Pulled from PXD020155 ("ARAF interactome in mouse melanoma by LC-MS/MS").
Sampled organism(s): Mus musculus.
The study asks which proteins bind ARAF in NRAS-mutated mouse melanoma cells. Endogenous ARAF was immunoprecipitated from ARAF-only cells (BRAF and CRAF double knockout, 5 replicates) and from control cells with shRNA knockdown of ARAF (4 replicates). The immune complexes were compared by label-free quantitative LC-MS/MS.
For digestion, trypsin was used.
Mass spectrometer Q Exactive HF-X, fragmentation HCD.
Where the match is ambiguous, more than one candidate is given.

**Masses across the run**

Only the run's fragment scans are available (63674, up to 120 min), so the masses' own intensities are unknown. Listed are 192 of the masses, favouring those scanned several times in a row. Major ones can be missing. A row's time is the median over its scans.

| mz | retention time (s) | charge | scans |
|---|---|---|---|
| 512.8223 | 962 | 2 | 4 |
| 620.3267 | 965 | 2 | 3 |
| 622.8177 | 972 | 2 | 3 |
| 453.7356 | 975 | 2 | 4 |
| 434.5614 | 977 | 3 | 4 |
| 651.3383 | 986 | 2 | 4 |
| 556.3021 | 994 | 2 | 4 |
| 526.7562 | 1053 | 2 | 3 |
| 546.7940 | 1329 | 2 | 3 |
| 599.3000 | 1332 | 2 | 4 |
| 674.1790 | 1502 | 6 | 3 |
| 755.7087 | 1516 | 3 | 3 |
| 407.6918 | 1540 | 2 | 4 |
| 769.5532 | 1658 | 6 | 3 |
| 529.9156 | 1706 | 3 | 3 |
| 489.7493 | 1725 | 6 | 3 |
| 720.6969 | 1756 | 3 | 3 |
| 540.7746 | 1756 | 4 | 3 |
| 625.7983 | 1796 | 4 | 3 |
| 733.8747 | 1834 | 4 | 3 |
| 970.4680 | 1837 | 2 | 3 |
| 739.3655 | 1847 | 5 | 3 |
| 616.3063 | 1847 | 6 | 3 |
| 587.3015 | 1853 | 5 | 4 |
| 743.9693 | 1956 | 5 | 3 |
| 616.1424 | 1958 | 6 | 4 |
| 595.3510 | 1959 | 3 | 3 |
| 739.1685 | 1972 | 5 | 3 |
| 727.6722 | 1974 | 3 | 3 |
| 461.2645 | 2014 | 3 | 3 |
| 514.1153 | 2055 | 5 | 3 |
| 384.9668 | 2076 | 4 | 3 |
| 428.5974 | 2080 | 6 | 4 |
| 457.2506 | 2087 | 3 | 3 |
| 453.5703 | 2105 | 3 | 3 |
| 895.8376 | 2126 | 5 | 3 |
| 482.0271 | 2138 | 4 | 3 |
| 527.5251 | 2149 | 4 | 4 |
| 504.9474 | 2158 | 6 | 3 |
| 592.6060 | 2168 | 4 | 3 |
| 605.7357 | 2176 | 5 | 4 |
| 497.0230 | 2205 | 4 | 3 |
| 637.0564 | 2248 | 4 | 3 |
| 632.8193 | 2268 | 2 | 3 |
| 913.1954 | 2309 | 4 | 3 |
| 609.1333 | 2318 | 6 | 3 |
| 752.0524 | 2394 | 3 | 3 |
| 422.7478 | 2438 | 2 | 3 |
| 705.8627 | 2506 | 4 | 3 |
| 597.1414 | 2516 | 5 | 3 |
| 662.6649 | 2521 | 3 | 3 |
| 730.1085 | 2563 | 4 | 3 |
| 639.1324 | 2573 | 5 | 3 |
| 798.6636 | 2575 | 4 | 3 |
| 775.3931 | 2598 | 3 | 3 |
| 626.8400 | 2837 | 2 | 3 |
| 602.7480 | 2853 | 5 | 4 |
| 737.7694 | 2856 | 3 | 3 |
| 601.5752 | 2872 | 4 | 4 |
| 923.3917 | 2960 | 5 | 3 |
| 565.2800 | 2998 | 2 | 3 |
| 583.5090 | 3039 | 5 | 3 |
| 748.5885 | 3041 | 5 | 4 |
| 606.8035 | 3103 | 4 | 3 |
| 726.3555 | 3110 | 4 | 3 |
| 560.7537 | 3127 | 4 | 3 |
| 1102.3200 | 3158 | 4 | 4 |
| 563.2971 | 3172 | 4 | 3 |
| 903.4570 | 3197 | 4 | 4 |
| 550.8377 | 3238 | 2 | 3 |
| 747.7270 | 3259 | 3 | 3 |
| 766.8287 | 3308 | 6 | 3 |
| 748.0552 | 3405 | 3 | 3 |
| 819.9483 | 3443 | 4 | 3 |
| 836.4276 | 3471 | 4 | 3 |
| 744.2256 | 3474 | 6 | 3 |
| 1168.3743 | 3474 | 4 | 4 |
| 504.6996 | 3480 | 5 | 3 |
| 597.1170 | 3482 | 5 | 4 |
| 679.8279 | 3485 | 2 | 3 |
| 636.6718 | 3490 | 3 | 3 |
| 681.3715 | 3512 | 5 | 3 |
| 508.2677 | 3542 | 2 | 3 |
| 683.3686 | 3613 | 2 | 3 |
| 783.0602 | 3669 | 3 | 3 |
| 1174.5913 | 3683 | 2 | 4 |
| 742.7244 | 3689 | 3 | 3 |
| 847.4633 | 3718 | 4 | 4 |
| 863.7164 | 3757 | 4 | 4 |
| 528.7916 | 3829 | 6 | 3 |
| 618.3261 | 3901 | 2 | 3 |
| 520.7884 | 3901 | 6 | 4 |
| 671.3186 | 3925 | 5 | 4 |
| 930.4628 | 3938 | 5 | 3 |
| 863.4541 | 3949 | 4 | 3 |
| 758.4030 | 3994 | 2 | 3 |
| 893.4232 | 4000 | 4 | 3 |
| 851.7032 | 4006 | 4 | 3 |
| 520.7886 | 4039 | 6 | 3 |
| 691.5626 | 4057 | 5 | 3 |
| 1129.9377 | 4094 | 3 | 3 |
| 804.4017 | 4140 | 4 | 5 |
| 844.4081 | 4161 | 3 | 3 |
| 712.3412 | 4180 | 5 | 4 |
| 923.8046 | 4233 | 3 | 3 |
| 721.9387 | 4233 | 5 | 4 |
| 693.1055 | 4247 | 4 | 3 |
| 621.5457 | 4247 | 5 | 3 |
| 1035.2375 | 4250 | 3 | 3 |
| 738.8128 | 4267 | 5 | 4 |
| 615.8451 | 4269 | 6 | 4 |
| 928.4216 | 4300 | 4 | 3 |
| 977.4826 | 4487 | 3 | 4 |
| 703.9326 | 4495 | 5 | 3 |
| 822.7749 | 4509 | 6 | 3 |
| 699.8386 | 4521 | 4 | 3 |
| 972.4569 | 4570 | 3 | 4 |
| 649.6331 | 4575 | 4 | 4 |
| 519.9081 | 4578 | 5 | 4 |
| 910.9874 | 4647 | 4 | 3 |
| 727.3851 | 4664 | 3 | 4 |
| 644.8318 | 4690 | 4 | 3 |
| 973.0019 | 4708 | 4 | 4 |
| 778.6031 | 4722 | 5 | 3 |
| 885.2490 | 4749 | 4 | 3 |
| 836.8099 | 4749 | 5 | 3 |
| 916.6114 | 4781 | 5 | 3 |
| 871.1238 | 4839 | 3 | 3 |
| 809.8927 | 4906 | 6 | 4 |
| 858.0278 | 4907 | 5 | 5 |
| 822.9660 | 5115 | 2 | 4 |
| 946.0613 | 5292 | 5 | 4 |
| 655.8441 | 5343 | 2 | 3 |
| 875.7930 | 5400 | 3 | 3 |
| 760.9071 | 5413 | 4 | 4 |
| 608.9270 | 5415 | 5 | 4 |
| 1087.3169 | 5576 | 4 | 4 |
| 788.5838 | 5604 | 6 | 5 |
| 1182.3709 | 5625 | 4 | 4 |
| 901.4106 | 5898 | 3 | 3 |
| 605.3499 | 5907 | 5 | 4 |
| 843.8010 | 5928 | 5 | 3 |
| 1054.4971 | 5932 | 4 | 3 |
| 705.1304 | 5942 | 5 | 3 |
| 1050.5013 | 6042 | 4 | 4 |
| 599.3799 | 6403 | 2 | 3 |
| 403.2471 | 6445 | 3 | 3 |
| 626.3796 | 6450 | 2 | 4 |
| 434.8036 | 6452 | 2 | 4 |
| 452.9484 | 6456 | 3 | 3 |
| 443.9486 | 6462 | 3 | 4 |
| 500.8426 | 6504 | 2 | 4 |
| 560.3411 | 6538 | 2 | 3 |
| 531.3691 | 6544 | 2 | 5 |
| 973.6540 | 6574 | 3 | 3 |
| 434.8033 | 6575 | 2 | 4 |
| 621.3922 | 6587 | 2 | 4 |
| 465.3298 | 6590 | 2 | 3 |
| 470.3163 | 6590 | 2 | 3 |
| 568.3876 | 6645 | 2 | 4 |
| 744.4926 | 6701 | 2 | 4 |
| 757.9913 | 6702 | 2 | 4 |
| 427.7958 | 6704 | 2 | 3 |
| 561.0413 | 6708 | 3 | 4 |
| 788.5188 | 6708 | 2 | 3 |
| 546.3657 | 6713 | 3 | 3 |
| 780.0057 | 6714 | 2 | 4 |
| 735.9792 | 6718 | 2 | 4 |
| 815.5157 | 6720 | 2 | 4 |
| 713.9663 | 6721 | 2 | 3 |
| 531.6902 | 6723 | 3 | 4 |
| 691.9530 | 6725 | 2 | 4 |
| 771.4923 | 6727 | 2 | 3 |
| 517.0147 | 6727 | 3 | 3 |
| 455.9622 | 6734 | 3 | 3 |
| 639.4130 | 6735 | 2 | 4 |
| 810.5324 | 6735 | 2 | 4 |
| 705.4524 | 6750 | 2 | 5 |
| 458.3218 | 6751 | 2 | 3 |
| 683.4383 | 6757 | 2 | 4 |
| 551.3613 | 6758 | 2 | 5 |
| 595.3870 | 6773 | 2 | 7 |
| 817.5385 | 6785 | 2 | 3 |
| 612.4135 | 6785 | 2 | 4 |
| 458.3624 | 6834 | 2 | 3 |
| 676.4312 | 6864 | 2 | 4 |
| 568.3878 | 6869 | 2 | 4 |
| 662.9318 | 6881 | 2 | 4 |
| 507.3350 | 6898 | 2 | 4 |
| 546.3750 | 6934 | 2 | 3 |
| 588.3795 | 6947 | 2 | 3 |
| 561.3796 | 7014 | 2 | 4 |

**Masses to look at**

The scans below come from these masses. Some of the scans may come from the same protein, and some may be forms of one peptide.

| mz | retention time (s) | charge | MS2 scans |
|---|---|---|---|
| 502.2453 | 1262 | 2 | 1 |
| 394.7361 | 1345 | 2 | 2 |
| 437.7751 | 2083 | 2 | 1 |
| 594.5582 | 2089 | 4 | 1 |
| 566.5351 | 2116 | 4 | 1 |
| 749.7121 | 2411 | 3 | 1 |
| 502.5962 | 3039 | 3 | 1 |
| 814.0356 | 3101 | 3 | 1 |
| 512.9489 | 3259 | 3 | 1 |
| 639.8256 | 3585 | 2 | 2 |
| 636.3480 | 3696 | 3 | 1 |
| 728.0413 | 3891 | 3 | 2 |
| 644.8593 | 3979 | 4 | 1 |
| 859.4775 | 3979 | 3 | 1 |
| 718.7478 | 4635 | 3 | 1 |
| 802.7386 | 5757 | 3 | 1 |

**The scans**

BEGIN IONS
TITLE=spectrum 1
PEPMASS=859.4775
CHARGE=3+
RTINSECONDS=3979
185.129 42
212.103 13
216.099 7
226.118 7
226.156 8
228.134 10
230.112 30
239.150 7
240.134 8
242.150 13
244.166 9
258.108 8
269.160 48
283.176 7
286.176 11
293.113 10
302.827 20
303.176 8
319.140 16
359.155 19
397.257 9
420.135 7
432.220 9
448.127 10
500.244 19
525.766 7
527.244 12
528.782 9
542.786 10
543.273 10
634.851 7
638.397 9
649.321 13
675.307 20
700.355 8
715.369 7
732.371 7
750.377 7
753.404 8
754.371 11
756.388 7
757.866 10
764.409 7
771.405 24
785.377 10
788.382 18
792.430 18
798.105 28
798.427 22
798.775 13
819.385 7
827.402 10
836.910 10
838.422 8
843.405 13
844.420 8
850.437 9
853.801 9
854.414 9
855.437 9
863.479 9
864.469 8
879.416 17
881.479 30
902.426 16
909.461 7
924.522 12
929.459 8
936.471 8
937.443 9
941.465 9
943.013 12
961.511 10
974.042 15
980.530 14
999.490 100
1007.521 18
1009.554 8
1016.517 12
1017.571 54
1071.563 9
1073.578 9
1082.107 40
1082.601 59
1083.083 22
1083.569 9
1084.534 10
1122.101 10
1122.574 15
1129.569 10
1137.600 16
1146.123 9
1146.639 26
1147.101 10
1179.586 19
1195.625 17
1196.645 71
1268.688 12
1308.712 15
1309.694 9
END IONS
Candidates, best first:
  AITQESVNGRIVLSQVNEIQKHI (0.99)
Labelled peaks: b(2) = 185.129; y(2) = 269.160; b(3) = 286.176; internal TQE = 359.155; y(3) = 397.257; b(10)²⁺ = 528.782; b(5) = 543.273; b(12)²⁺ = 634.851; y(5) = 638.397; y(21)³⁺ = 798.105; b(8) = 843.405; p-NH3³⁺ = 853.801; y(7)-H2O = 863.479; y(7)-NH3 = 864.469; y(7) = 881.479; y(16)²⁺ = 924.522; b(18)-NH3²⁺ = 961.511; y(17)²⁺ = 974.042; y(18)²⁺ = 1017.571; y(19)-NH3²⁺ = 1073.578; y(19)²⁺ = 1082.107; y(19)²⁺ M+1 = 1082.601; y(20)-NH3²⁺ = 1137.600; y(20)²⁺ = 1146.123; y(10) = 1195.625; y(21)²⁺ = 1196.645; b(12) = 1268.688; y(11) = 1308.712

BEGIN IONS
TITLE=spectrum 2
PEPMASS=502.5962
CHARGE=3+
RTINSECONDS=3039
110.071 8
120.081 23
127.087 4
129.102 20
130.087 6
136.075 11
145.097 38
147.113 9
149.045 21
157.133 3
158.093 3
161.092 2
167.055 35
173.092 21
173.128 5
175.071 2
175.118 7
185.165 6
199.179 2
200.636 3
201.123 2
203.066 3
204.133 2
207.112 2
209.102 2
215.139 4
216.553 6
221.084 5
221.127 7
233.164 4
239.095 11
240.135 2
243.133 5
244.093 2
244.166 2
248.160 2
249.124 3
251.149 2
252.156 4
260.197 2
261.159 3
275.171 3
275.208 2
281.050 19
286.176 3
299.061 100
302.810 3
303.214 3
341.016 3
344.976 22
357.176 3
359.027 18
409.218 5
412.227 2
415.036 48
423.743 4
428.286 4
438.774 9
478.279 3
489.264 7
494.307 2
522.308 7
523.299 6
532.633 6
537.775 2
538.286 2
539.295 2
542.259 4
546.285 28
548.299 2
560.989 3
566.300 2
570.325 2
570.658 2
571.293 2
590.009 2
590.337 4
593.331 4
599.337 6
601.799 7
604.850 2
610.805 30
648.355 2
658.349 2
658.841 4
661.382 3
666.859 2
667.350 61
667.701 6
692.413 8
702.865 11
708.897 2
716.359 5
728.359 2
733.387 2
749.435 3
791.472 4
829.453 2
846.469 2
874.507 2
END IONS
Candidates, best first:
  TALENMLTETRAR (0.99)
Labelled peaks: a(2) = 145.097; y(1)-NH3 = 158.093; b(2) = 173.092; y(1) = 175.118; y(4)²⁺ = 252.156; b(3) = 286.176; internal LEN = 357.176; y(7)²⁺ = 423.743; y(8)²⁺ = 489.264; y(9)-NH3²⁺ = 537.775; y(9)²⁺ = 546.285; y(10)-H2O²⁺ = 601.799; y(10)²⁺ = 610.805; y(11)-H2O²⁺ = 658.349; y(11)-NH3²⁺ = 658.841; y(11)²⁺ = 667.350; y(12)²⁺ = 702.865; y(6) = 733.387; y(7)-NH3 = 829.453

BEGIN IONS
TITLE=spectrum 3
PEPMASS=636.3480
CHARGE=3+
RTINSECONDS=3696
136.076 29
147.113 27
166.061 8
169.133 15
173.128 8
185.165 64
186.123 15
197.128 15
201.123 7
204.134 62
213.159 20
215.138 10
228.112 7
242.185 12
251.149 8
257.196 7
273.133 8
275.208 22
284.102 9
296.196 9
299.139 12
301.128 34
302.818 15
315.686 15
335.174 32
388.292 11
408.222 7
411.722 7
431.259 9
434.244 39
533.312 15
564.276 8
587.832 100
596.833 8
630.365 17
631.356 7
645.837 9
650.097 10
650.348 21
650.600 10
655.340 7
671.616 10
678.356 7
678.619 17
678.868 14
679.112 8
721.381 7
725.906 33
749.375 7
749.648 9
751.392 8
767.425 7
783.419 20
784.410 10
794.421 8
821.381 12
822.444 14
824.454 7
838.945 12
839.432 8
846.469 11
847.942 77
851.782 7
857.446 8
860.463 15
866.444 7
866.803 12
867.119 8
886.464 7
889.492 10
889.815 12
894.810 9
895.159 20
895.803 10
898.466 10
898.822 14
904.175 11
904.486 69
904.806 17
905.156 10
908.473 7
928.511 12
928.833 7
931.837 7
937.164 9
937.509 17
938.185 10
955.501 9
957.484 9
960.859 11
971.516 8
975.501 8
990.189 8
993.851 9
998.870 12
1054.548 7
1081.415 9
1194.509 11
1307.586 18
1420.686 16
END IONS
Candidates, best first:
  VLEDMRQEYELIIKK (0.99)
Labelled peaks: imm(Y) = 136.076; y(1) = 147.113; a(2) = 185.165; b(2) = 213.159; y(2)-H2O = 257.196; y(2) = 275.208; y(3) = 388.292; y(11)²⁺ = 725.906; y(12)²⁺ = 783.419; y(13)-NH3²⁺ = 839.432; y(13)²⁺ = 847.942; y(14)²⁺ = 904.486

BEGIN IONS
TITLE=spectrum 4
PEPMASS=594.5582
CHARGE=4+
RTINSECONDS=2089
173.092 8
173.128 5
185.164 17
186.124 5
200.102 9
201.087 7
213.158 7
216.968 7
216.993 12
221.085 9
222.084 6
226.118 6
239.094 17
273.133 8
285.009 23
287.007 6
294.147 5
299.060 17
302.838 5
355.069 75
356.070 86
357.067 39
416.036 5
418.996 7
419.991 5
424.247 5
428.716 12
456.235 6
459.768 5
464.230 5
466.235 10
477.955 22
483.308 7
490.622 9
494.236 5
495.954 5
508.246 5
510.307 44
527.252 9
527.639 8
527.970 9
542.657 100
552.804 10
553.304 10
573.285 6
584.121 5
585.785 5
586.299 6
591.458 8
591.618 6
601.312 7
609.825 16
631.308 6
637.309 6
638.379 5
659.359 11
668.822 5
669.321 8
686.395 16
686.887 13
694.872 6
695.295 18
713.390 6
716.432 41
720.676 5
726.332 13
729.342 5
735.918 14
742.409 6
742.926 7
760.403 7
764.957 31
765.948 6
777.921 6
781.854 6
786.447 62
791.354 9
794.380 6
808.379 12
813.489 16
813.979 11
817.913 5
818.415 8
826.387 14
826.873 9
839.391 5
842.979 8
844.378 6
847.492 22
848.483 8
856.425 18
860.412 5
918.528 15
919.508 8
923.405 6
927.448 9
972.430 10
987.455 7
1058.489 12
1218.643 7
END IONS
Candidates, best first:
  LNRQQTDMAVNWAGGLHHAKK (0.90)
Labelled peaks: y(8)²⁺ = 424.247; b(7)²⁺ = 428.716; y(9)²⁺ = 459.768; y(4) = 483.308; b(8)²⁺ = 494.236; y(10)²⁺ = 552.804; y(10)²⁺ M+1 = 553.304; y(11)-NH3²⁺ = 601.312; y(11)²⁺ = 609.825; y(12)²⁺ = 659.359; y(13)²⁺ = 694.872; y(6)-NH3 = 716.432; b(12)²⁺ = 729.342; y(14)²⁺ = 760.403; y(15)²⁺ = 817.913; y(15)²⁺ M+1 = 818.415; b(7)-NH3 = 839.391; y(8) = 847.492; b(7) = 856.425; y(9) = 918.528; b(8) = 987.455; b(9) = 1058.489; y(11) = 1218.643

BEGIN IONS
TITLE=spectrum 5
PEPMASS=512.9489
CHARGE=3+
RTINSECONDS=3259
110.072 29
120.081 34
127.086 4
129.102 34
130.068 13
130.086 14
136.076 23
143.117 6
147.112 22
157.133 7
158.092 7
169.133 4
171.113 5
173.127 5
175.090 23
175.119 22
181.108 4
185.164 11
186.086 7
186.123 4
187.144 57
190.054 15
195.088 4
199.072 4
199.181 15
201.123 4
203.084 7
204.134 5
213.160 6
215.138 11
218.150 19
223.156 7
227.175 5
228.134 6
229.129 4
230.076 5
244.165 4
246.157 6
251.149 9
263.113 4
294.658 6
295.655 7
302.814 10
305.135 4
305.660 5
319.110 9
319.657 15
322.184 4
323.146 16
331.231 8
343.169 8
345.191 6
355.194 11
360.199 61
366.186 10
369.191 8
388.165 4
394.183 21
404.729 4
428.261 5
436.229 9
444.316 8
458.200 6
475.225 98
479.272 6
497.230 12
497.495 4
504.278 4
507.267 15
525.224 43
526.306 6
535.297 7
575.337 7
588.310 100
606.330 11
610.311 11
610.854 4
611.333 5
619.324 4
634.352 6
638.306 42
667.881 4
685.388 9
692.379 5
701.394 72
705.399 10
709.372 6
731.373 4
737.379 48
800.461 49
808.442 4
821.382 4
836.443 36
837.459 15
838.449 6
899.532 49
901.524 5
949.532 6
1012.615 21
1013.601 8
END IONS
Candidates, best first:
  MANAHIVVLIDNAR (0.99)
Labelled peaks: imm(H) = 110.072; y(1)-NH3 = 158.092; a(2) = 175.090; y(1) = 175.119; internal IV-CO = 185.164; internal AN = 186.086; internal LI-CO = 199.181; b(2) = 203.084; internal IV = 213.160; internal HI-CO = 223.156; internal LI = 227.175; y(2)-NH3 = 229.129; internal DN = 230.076; y(2) = 246.157; internal HI = 251.149; b(5)²⁺ = 263.113; y(5)²⁺ = 294.658; b(6)²⁺ = 319.657; internal NAH = 323.146; y(3)-NH3 = 343.169; y(3) = 360.199; b(7)²⁺ = 369.191; b(4) = 388.165; internal ANAH = 394.183; internal NAHI = 436.229; y(4)-NH3 = 458.200; y(4) = 475.225; a(5) = 497.230; p-NH3³⁺ = 507.267; b(5) = 525.224; y(10)²⁺ = 575.337; y(5) = 588.310; a(6) = 610.311; y(11)²⁺ = 610.854; b(6) = 638.306; y(12)²⁺ = 667.881; y(6) = 701.394; b(7) = 737.379; y(7) = 800.461; b(8) = 836.443; y(8) = 899.532; b(9) = 949.532; y(9) = 1012.615

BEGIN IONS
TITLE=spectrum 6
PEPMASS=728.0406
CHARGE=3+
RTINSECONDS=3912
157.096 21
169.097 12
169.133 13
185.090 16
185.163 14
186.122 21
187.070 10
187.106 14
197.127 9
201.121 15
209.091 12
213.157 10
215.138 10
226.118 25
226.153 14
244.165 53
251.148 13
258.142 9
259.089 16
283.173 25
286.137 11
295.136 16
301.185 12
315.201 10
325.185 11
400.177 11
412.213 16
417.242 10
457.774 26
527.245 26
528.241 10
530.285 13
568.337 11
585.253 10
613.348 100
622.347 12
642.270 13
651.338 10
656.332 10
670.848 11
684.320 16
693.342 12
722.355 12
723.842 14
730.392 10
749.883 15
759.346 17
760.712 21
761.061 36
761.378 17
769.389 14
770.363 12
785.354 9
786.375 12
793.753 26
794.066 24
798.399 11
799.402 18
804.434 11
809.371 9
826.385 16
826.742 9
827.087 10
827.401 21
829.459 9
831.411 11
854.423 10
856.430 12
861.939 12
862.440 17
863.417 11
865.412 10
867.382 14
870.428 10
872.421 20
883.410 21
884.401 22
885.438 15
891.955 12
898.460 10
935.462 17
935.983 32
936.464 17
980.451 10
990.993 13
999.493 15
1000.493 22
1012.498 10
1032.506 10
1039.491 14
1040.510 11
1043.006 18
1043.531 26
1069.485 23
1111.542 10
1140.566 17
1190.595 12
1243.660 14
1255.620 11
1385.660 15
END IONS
Candidates, best first: none found

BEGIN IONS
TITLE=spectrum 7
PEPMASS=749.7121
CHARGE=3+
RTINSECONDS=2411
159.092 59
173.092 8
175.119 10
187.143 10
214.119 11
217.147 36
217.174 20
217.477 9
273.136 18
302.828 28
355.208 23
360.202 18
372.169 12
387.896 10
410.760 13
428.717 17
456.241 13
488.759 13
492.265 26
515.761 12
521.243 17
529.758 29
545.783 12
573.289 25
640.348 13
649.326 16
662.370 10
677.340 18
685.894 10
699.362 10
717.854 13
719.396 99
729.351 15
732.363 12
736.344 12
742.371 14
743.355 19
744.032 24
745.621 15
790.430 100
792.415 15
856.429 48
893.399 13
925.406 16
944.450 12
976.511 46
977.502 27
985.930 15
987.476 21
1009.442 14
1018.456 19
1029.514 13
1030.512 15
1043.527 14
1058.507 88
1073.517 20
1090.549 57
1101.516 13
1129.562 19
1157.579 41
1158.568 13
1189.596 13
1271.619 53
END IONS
Compared with scan 4, the neutral mass is about 128.09 Da lighter. Shared peaks include that scan's b(7), b(7)²⁺, b(8), b(9) and b(12)²⁺. Moved by the same mass, divided by the ion's charge: scan 4's y(8) to 719.396 (y(7) here), y(8)²⁺ to 360.202 (y(7)²⁺ here), y(9) to 790.430 (y(8) here), y(10)²⁺ to 488.759 (y(9)²⁺ here), y(11) to 1090.549 (y(10) here).
Candidates, best first:
  LNRQQTDMAVNWAGGLHHAK (0.99)
Labelled peaks: imm(W) = 159.092; internal VN = 214.119; y(3) = 355.208; y(7)²⁺ = 360.202; internal NWA = 372.169; b(7)²⁺ = 428.717; y(9)²⁺ = 488.759; y(4) = 492.265; b(9)-NH3²⁺ = 521.243; b(9)²⁺ = 529.758; y(10)²⁺ = 545.783; b(5) = 640.348; y(6) = 662.370; y(7) = 719.396; b(12)²⁺ = 729.351; p-NH3³⁺ = 744.032; y(8) = 790.430; b(7) = 856.429; y(9) = 976.511; b(8) = 987.476; a(9) = 1030.512; b(9) = 1058.507; y(10)-NH3 = 1073.517; y(10) = 1090.549; b(10) = 1157.579; b(11) = 1271.619

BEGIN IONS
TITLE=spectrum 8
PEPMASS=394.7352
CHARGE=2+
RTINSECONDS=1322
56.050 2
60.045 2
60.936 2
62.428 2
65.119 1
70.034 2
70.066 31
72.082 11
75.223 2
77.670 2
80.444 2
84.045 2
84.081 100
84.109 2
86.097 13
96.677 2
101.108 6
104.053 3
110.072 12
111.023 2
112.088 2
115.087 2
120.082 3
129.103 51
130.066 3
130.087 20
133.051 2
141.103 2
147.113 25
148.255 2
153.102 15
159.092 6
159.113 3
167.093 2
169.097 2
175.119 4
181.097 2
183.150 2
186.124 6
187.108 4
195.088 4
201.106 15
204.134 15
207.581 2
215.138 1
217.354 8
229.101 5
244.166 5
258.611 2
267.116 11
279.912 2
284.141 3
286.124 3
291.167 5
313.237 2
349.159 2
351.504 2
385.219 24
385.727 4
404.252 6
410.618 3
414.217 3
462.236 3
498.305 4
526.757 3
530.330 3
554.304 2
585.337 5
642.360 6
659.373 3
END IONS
Candidates, best first:
  RLDISGK (0.90)
Labelled peaks: imm(S) = 60.045; imm(K-NH3) = 84.081; imm(L/I) = 86.097; imm(K) = 101.108; imm(R-NH3) = 112.088; y(1)-H2O = 129.103; y(1)-NH3 = 130.087; y(1) = 147.113; y(2)-H2O = 186.124; y(2)-NH3 = 187.108; y(2) = 204.134; y(3) = 291.167; b(3) = 385.219; p-H2O²⁺ = 385.727; y(4) = 404.252; b(4) = 498.305; b(5) = 585.337; b(6) = 642.360

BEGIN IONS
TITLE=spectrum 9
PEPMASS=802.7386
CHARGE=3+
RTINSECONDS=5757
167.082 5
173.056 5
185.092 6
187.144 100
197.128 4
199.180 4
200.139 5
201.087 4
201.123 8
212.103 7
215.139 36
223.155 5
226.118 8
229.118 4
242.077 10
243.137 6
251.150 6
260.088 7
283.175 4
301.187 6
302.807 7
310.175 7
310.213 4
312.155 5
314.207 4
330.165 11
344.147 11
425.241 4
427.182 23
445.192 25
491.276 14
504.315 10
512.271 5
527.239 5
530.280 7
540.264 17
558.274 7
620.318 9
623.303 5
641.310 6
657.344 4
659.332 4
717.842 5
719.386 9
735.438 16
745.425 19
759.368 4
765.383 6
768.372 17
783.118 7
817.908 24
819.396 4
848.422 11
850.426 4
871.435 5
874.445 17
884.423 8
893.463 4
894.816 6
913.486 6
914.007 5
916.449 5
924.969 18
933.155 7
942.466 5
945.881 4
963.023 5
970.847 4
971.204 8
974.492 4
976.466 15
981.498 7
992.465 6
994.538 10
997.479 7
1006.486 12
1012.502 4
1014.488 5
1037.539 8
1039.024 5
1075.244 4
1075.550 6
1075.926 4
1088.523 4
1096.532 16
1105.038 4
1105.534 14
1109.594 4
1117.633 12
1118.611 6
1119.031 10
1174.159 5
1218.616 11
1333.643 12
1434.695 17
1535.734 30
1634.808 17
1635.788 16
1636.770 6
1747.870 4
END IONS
Candidates, best first:
  TLDDLTIVTTDLEQEVEGMRK (0.99)
Labelled peaks: a(2) = 187.144; b(2)-H2O = 197.128; internal VT = 201.123; b(2) = 215.139; internal LD = 229.118; b(3)-H2O = 312.155; internal TIV = 314.207; b(3) = 330.165; internal LDD = 344.147; b(4)-H2O = 427.182; b(4) = 445.192; y(4) = 491.276; a(5) = 530.280; b(5)-H2O = 540.264; b(5) = 558.274; y(5) = 620.318; b(6)-H2O = 641.310; b(6) = 659.332; y(12)²⁺ = 717.842; y(6) = 719.386; y(13)-H2O²⁺ = 759.368; y(13)²⁺ = 768.372; y(14)²⁺ = 817.908; y(7) = 848.422; y(15)²⁺ = 874.445; y(16)-NH3²⁺ = 916.449; y(16)²⁺ = 924.969; y(17)²⁺ = 981.498; y(18)²⁺ = 1039.024; y(19)²⁺ = 1096.532; y(9) = 1105.534; y(10) = 1218.616; y(11) = 1333.643; y(12) = 1434.695; y(13) = 1535.734; y(14) = 1634.808; y(15) = 1747.870

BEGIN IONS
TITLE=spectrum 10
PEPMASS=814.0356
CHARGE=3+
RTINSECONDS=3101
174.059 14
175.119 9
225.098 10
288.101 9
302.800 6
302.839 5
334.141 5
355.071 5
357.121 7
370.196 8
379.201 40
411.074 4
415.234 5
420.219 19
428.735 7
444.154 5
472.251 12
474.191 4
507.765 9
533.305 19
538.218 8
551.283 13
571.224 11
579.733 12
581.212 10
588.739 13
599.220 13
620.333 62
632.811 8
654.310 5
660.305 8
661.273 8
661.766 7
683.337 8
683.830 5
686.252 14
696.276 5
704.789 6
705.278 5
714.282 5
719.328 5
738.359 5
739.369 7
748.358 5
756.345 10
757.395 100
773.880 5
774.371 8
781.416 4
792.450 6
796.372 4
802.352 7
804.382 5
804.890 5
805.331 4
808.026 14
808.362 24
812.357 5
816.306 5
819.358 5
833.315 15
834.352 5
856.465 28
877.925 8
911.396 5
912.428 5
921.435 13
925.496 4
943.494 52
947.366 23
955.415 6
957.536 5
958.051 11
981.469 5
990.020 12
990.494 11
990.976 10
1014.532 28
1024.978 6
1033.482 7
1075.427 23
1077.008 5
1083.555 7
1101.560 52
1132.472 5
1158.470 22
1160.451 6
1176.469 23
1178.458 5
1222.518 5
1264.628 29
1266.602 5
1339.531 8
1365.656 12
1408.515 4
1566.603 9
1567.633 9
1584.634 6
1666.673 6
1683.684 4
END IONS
Candidates, best first:
  (ac)-MNSSHSFNQTYSASVHSLGSTR (0.99)
Labelled peaks: b(1) = 174.059; y(1) = 175.119; internal SH = 225.098; b(2) = 288.101; b(3)-H2O = 357.121; y(7)-H2O²⁺ = 370.196; y(7)²⁺ = 379.201; y(4) = 420.219; y(8)²⁺ = 428.735; b(4)-H2O = 444.154; y(9)²⁺ = 472.251; b(8)²⁺ = 474.191; y(10)²⁺ = 507.765; y(5) = 533.305; b(9)²⁺ = 538.218; y(11)²⁺ = 551.283; a(5) = 571.224; b(10)-H2O²⁺ = 579.733; b(5)-H2O = 581.212; b(10)²⁺ = 588.739; b(5) = 599.220; y(6) = 620.333; y(12)²⁺ = 632.811; b(11)-H2O²⁺ = 661.273; b(11)-NH3²⁺ = 661.766; y(13)²⁺ = 683.337; b(6) = 686.252; b(12)-H2O²⁺ = 704.789; b(12)-NH3²⁺ = 705.278; y(14)-H2O²⁺ = 738.359; y(7) = 757.395; y(15)²⁺ = 804.382; y(15)²⁺ M+1 = 804.890; a(7) = 805.331; p-H2O³⁺ = 808.026; p-NH3³⁺ = 808.362; b(7)-NH3 = 816.306; b(7) = 833.315; y(8) = 856.465; y(16)²⁺ = 877.925; y(17)-H2O²⁺ = 912.428; y(17)²⁺ = 921.435; y(9)-H2O = 925.496; y(9) = 943.494; b(8) = 947.366; y(18)-NH3²⁺ = 981.469; y(10) = 1014.532; y(19)-NH3²⁺ = 1024.978; y(19)²⁺ = 1033.482; b(9) = 1075.427; y(20)²⁺ = 1077.008; y(11)-H2O = 1083.555; y(11) = 1101.560; b(10)-H2O = 1158.470; b(10) = 1176.469; y(12) = 1264.628; b(11) = 1339.531; y(13) = 1365.656; b(14)-H2O = 1566.603; b(14)-NH3 = 1567.633; b(14) = 1584.634; b(15)-NH3 = 1666.673; b(15) = 1683.684

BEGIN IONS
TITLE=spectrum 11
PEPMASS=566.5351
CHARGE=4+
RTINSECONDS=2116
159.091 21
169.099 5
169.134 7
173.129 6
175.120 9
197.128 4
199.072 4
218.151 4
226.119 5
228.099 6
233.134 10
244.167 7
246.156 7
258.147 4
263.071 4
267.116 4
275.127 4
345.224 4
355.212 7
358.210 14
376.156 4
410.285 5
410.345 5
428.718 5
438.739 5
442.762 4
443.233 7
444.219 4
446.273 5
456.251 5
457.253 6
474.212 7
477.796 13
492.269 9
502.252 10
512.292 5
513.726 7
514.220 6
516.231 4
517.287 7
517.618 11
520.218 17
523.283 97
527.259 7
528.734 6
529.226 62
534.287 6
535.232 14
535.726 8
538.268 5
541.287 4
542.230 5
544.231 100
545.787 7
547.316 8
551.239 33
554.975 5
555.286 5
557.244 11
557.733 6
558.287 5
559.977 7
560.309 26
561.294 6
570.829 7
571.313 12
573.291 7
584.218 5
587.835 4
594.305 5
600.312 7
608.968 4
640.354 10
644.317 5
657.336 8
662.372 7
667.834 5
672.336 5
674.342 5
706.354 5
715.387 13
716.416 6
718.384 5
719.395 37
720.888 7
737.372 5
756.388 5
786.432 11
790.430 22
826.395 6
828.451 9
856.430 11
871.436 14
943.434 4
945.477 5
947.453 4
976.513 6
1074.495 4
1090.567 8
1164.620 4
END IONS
Compared with scan 7, this peptide measures about 16.00 Da heavier. Recurring here: that scan's y(3), y(4), y(6), y(7), y(8), y(9), y(10) and y(10)²⁺. Shifted by that mass: that scan's b(9) to 1074.495.
Candidates, best first:
  LNRQQTDM(ox)AVNWAGGLHHAK (0.99)
Labelled peaks: imm(W) = 159.091; y(2) = 218.151; y(3) = 355.212; b(7)²⁺ = 428.718; y(4) = 492.269; b(4) = 512.292; y(19)⁴⁺ = 538.268; y(10)²⁺ = 545.787; b(5) = 640.354; b(11)²⁺ = 644.317; y(6) = 662.372; b(19)³⁺ = 706.354; y(7) = 719.395; y(8) = 790.430; b(7) = 856.430; y(9) = 976.513; b(9) = 1074.495; y(10) = 1090.567

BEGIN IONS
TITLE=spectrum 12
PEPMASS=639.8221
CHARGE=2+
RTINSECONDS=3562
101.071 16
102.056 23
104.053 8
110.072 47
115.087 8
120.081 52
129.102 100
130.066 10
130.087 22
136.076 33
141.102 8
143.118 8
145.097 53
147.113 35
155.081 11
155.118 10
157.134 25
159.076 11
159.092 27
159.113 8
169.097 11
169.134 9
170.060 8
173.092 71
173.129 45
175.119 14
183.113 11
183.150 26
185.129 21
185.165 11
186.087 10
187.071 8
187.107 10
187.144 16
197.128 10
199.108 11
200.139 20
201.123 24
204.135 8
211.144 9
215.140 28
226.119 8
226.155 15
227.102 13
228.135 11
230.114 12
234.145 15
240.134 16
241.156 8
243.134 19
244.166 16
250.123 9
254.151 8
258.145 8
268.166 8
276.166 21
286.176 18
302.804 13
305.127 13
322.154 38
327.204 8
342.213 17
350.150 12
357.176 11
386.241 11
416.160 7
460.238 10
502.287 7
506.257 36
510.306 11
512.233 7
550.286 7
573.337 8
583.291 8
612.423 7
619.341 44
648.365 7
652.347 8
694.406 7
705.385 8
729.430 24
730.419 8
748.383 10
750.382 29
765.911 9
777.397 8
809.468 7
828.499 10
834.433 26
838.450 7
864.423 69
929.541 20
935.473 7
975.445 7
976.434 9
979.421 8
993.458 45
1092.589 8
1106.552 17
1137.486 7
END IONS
Relative to scan 2, the neutral mass is about 227.14 Da lighter. The peaks in common include scan 2's b(2), b(3) and y(1). Moved by the same mass: scan 2's y(6) to 506.257 (y(4) here).
Candidates, best first:
  TALENMLTETR (0.99)
Labelled peaks: imm(E) = 102.056; imm(M) = 104.053; a(2) = 145.097; b(2)-H2O = 155.081; b(2) = 173.092; y(1) = 175.119; b(3)-H2O = 268.166; y(2) = 276.166; b(3) = 286.176; internal LEN = 357.176; y(4) = 506.257; b(5)-NH3 = 512.233; y(5) = 619.341; y(6) = 750.382; y(7) = 864.423; y(8)-NH3 = 976.434; y(8) = 993.458; y(9) = 1106.552

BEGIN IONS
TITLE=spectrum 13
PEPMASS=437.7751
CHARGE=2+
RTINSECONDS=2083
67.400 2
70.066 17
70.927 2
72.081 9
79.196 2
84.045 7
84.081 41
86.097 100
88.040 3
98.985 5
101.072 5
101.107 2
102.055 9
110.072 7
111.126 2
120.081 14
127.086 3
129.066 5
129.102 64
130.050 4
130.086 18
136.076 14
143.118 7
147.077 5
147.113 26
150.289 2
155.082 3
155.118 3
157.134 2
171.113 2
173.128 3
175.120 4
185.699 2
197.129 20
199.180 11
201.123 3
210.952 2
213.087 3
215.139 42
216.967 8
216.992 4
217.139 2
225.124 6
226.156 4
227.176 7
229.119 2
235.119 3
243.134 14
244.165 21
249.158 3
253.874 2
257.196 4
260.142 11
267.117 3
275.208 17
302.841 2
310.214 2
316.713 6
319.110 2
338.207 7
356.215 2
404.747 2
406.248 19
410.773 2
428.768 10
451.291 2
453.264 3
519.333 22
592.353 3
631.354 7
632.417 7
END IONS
Candidates, best first:
  ELILMKK (0.99)
Labelled peaks: imm(E-H2O) = 84.045; imm(K-NH3) = 84.081; imm(L/I) = 86.097; imm(K) = 101.107; a(1) = 102.055; y(1)-H2O = 129.102; y(1)-NH3 = 130.086; y(1) = 147.113; internal LI-CO = 199.180; a(2) = 215.139; b(2)-H2O = 225.124; internal LI = 227.176; b(2) = 243.134; y(2)-H2O = 257.196; internal MK = 260.142; y(2) = 275.208; y(5)²⁺ = 316.713; b(3)-H2O = 338.207; b(3) = 356.215; y(3) = 406.248; p-H2O²⁺ = 428.768; b(4)-H2O = 451.291; y(4) = 519.333; y(5) = 632.417

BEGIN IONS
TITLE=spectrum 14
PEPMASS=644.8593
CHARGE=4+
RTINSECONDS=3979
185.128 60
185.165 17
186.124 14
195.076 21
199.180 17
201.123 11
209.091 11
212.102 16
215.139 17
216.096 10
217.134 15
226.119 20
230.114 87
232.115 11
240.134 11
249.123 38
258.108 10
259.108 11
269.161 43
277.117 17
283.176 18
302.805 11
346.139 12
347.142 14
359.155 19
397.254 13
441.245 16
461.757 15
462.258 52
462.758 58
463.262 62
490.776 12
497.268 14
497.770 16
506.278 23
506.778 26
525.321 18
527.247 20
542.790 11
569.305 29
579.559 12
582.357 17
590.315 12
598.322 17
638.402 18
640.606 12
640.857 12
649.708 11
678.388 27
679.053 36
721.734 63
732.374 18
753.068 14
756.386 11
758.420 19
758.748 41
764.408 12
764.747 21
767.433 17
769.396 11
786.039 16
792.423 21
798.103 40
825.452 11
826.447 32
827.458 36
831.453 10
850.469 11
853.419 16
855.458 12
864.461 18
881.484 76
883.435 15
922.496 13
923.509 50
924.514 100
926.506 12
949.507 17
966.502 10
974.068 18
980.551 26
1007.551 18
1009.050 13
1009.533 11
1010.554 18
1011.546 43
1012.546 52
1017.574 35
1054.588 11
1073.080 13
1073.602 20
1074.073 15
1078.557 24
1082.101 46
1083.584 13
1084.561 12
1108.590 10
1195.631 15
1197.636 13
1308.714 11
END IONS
Same neutral mass as scan 1, in a different charge state and at about the same time. Recurring here: scan 1's y(5), y(7), y(10), y(11), y(16)²⁺, y(18)²⁺, y(19)²⁺ and y(21)³⁺.
Candidates, best first:
  AITQESVNGRIVLSQVNEIQKHI (0.99)
Labelled peaks: b(2) = 185.128; y(2) = 269.161; internal TQE = 359.155; y(3) = 397.254; y(7)²⁺ = 441.245; y(8)²⁺ = 490.776; y(4) = 525.321; y(10)²⁺ = 598.322; y(5) = 638.402; p-NH3⁴⁺ = 640.606; p-NH3⁴⁺ M+1 = 640.857; y(17)³⁺ = 649.708; y(19)³⁺ = 721.734; y(20)³⁺ = 764.408; y(20)³⁺ M+1 = 764.747; y(6) = 767.433; y(21)³⁺ = 798.103; y(7)-NH3 = 864.461; y(7) = 881.484; y(16)²⁺ = 924.514; y(17)²⁺ = 974.068; y(8) = 980.551; y(18)-NH3²⁺ = 1009.050; y(18)²⁺ = 1017.574; y(19)-H2O²⁺ = 1073.080; y(19)-NH3²⁺ = 1073.602; y(19)²⁺ = 1082.101; y(9) = 1108.590; y(10) = 1195.631; y(11) = 1308.714

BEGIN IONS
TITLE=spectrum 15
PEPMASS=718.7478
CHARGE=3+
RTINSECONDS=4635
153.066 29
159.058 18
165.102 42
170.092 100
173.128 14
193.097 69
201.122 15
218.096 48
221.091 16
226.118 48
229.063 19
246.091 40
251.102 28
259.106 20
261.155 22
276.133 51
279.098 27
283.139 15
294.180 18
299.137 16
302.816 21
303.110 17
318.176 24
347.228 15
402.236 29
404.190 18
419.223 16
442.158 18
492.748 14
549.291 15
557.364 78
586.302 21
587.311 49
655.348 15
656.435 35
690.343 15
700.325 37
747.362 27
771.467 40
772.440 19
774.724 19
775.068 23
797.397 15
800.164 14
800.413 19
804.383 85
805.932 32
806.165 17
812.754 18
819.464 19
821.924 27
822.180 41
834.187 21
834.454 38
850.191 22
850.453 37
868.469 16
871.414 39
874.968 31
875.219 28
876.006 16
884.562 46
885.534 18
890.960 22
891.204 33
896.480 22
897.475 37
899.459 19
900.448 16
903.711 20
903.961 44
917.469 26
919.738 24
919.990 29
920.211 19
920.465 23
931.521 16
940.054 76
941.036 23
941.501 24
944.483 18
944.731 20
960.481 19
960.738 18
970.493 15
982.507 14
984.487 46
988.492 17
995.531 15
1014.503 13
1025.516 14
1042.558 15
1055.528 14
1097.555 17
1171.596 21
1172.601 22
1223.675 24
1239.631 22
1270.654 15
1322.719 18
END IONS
Candidates, best first:
  FQQIVRGVNEVLDVPLTVK (0.90)
Labelled peaks: b(2)-NH3 = 259.106; b(2) = 276.133; y(3) = 347.228; b(3) = 404.190; y(5) = 557.364; y(6) = 656.435; y(7) = 771.467; b(6) = 772.440; y(17)²⁺ = 940.054
Apparently also in the isolation window: MRYVASYLLAALGGNSSPSAK (3+, m/z 719.38): y(4) = 402.236; y(7) = 690.343; y(8) = 747.362; y(9) = 804.383; b(7) = 871.414; y(10) = 917.469

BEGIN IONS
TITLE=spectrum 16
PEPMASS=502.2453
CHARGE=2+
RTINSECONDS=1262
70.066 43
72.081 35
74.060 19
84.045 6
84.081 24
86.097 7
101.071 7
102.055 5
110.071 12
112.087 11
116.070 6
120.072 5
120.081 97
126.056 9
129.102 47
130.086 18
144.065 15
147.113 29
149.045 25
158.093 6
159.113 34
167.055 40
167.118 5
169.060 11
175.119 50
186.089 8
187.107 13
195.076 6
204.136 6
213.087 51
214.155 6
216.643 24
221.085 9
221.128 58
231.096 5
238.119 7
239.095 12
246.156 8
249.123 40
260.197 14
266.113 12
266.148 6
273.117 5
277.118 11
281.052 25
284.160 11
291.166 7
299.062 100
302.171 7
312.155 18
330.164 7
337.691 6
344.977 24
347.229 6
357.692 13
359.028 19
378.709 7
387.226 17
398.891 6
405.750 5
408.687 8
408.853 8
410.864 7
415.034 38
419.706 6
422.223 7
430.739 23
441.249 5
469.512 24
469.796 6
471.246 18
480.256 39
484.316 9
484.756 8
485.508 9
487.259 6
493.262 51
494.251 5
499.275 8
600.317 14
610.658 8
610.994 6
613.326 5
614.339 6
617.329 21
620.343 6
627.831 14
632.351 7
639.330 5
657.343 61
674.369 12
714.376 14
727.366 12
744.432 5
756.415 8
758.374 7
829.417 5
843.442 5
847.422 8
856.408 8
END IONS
Candidates, best first:
  FENEHSLK (0.99)
Labelled peaks: imm(E-H2O) = 84.045; imm(K-NH3) = 84.081; imm(L/I) = 86.097; imm(E) = 102.055; imm(H) = 110.071; imm(F) = 120.081; y(1)-H2O = 129.102; y(1)-NH3 = 130.086; y(1) = 147.113; a(2) = 249.123; y(2) = 260.197; b(2) = 277.118; y(3) = 347.229; y(7)-H2O²⁺ = 419.706; y(5) = 613.326; y(6) = 727.366; y(7) = 856.408

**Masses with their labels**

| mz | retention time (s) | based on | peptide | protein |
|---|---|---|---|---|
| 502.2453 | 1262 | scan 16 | FENEHSLK | Krt23 (or a close relative), a contaminant |
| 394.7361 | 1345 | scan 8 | RLDISGK | Dus3l |
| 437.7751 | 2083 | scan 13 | ELILMKK | Krt23 (or a close relative), a contaminant |
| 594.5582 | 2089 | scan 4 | LNRQQTDMAVNWAGGLHHAKK | Hdac2 |
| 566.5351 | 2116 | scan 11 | LNRQQTDM(ox)AVNWAGGLHHAK | Hdac2 |
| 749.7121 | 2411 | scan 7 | LNRQQTDMAVNWAGGLHHAK | Hdac2 |
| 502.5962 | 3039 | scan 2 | TALENMLTETRAR | Krt23 (or a close relative), a contaminant |
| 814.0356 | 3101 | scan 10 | (ac)-MNSSHSFNQTYSASVHSLGSTR | Krt23 (or a close relative), a contaminant |
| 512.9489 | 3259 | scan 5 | MANAHIVVLIDNAR | Krt23 (or a close relative), a contaminant |
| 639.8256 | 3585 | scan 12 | TALENMLTETR | Krt23 (or a close relative), a contaminant |
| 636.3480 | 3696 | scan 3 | VLEDMRQEYELIIKK | Krt23 (or a close relative), a contaminant |
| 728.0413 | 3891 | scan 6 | no label | - |
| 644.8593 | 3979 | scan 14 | AITQESVNGRIVLSQVNEIQKHI | Krt23 (or a close relative), a contaminant |
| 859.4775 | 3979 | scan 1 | AITQESVNGRIVLSQVNEIQKHI | Krt23 (or a close relative), a contaminant |
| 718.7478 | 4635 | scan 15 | FQQIVRGVNEVLDVPLTVK | Dus3l |
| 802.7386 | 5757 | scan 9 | TLDDLTIVTTDLEQEVEGMRK | Krt23 (or a close relative), a contaminant |

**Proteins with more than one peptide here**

- Scans 1, 2, 3, 5, 9, 10, 12, 13, 14 and 16: 9 peptides of Keratin, type I cytoskeletal 23 (Krt23, Q99PS0), a common contaminant. These scans cover residues 1-22, 138-151, 161-168, 181-208, 240-254, 309-321 and 400-422 of its 422 residues.
- Scans 4, 7 and 11: 2 peptides of Histone deacetylase 2 (Hdac2, P70288). These scans cover residues 125-145 of its 488 residues.
- Scans 8 and 15: 2 peptides of tRNA-dihydrouridine(47) synthase [NAD(P)(+)] (Dus3l, A0A0R4IZY9). These scans cover residues 287-293 and 404-422 of its 637 residues.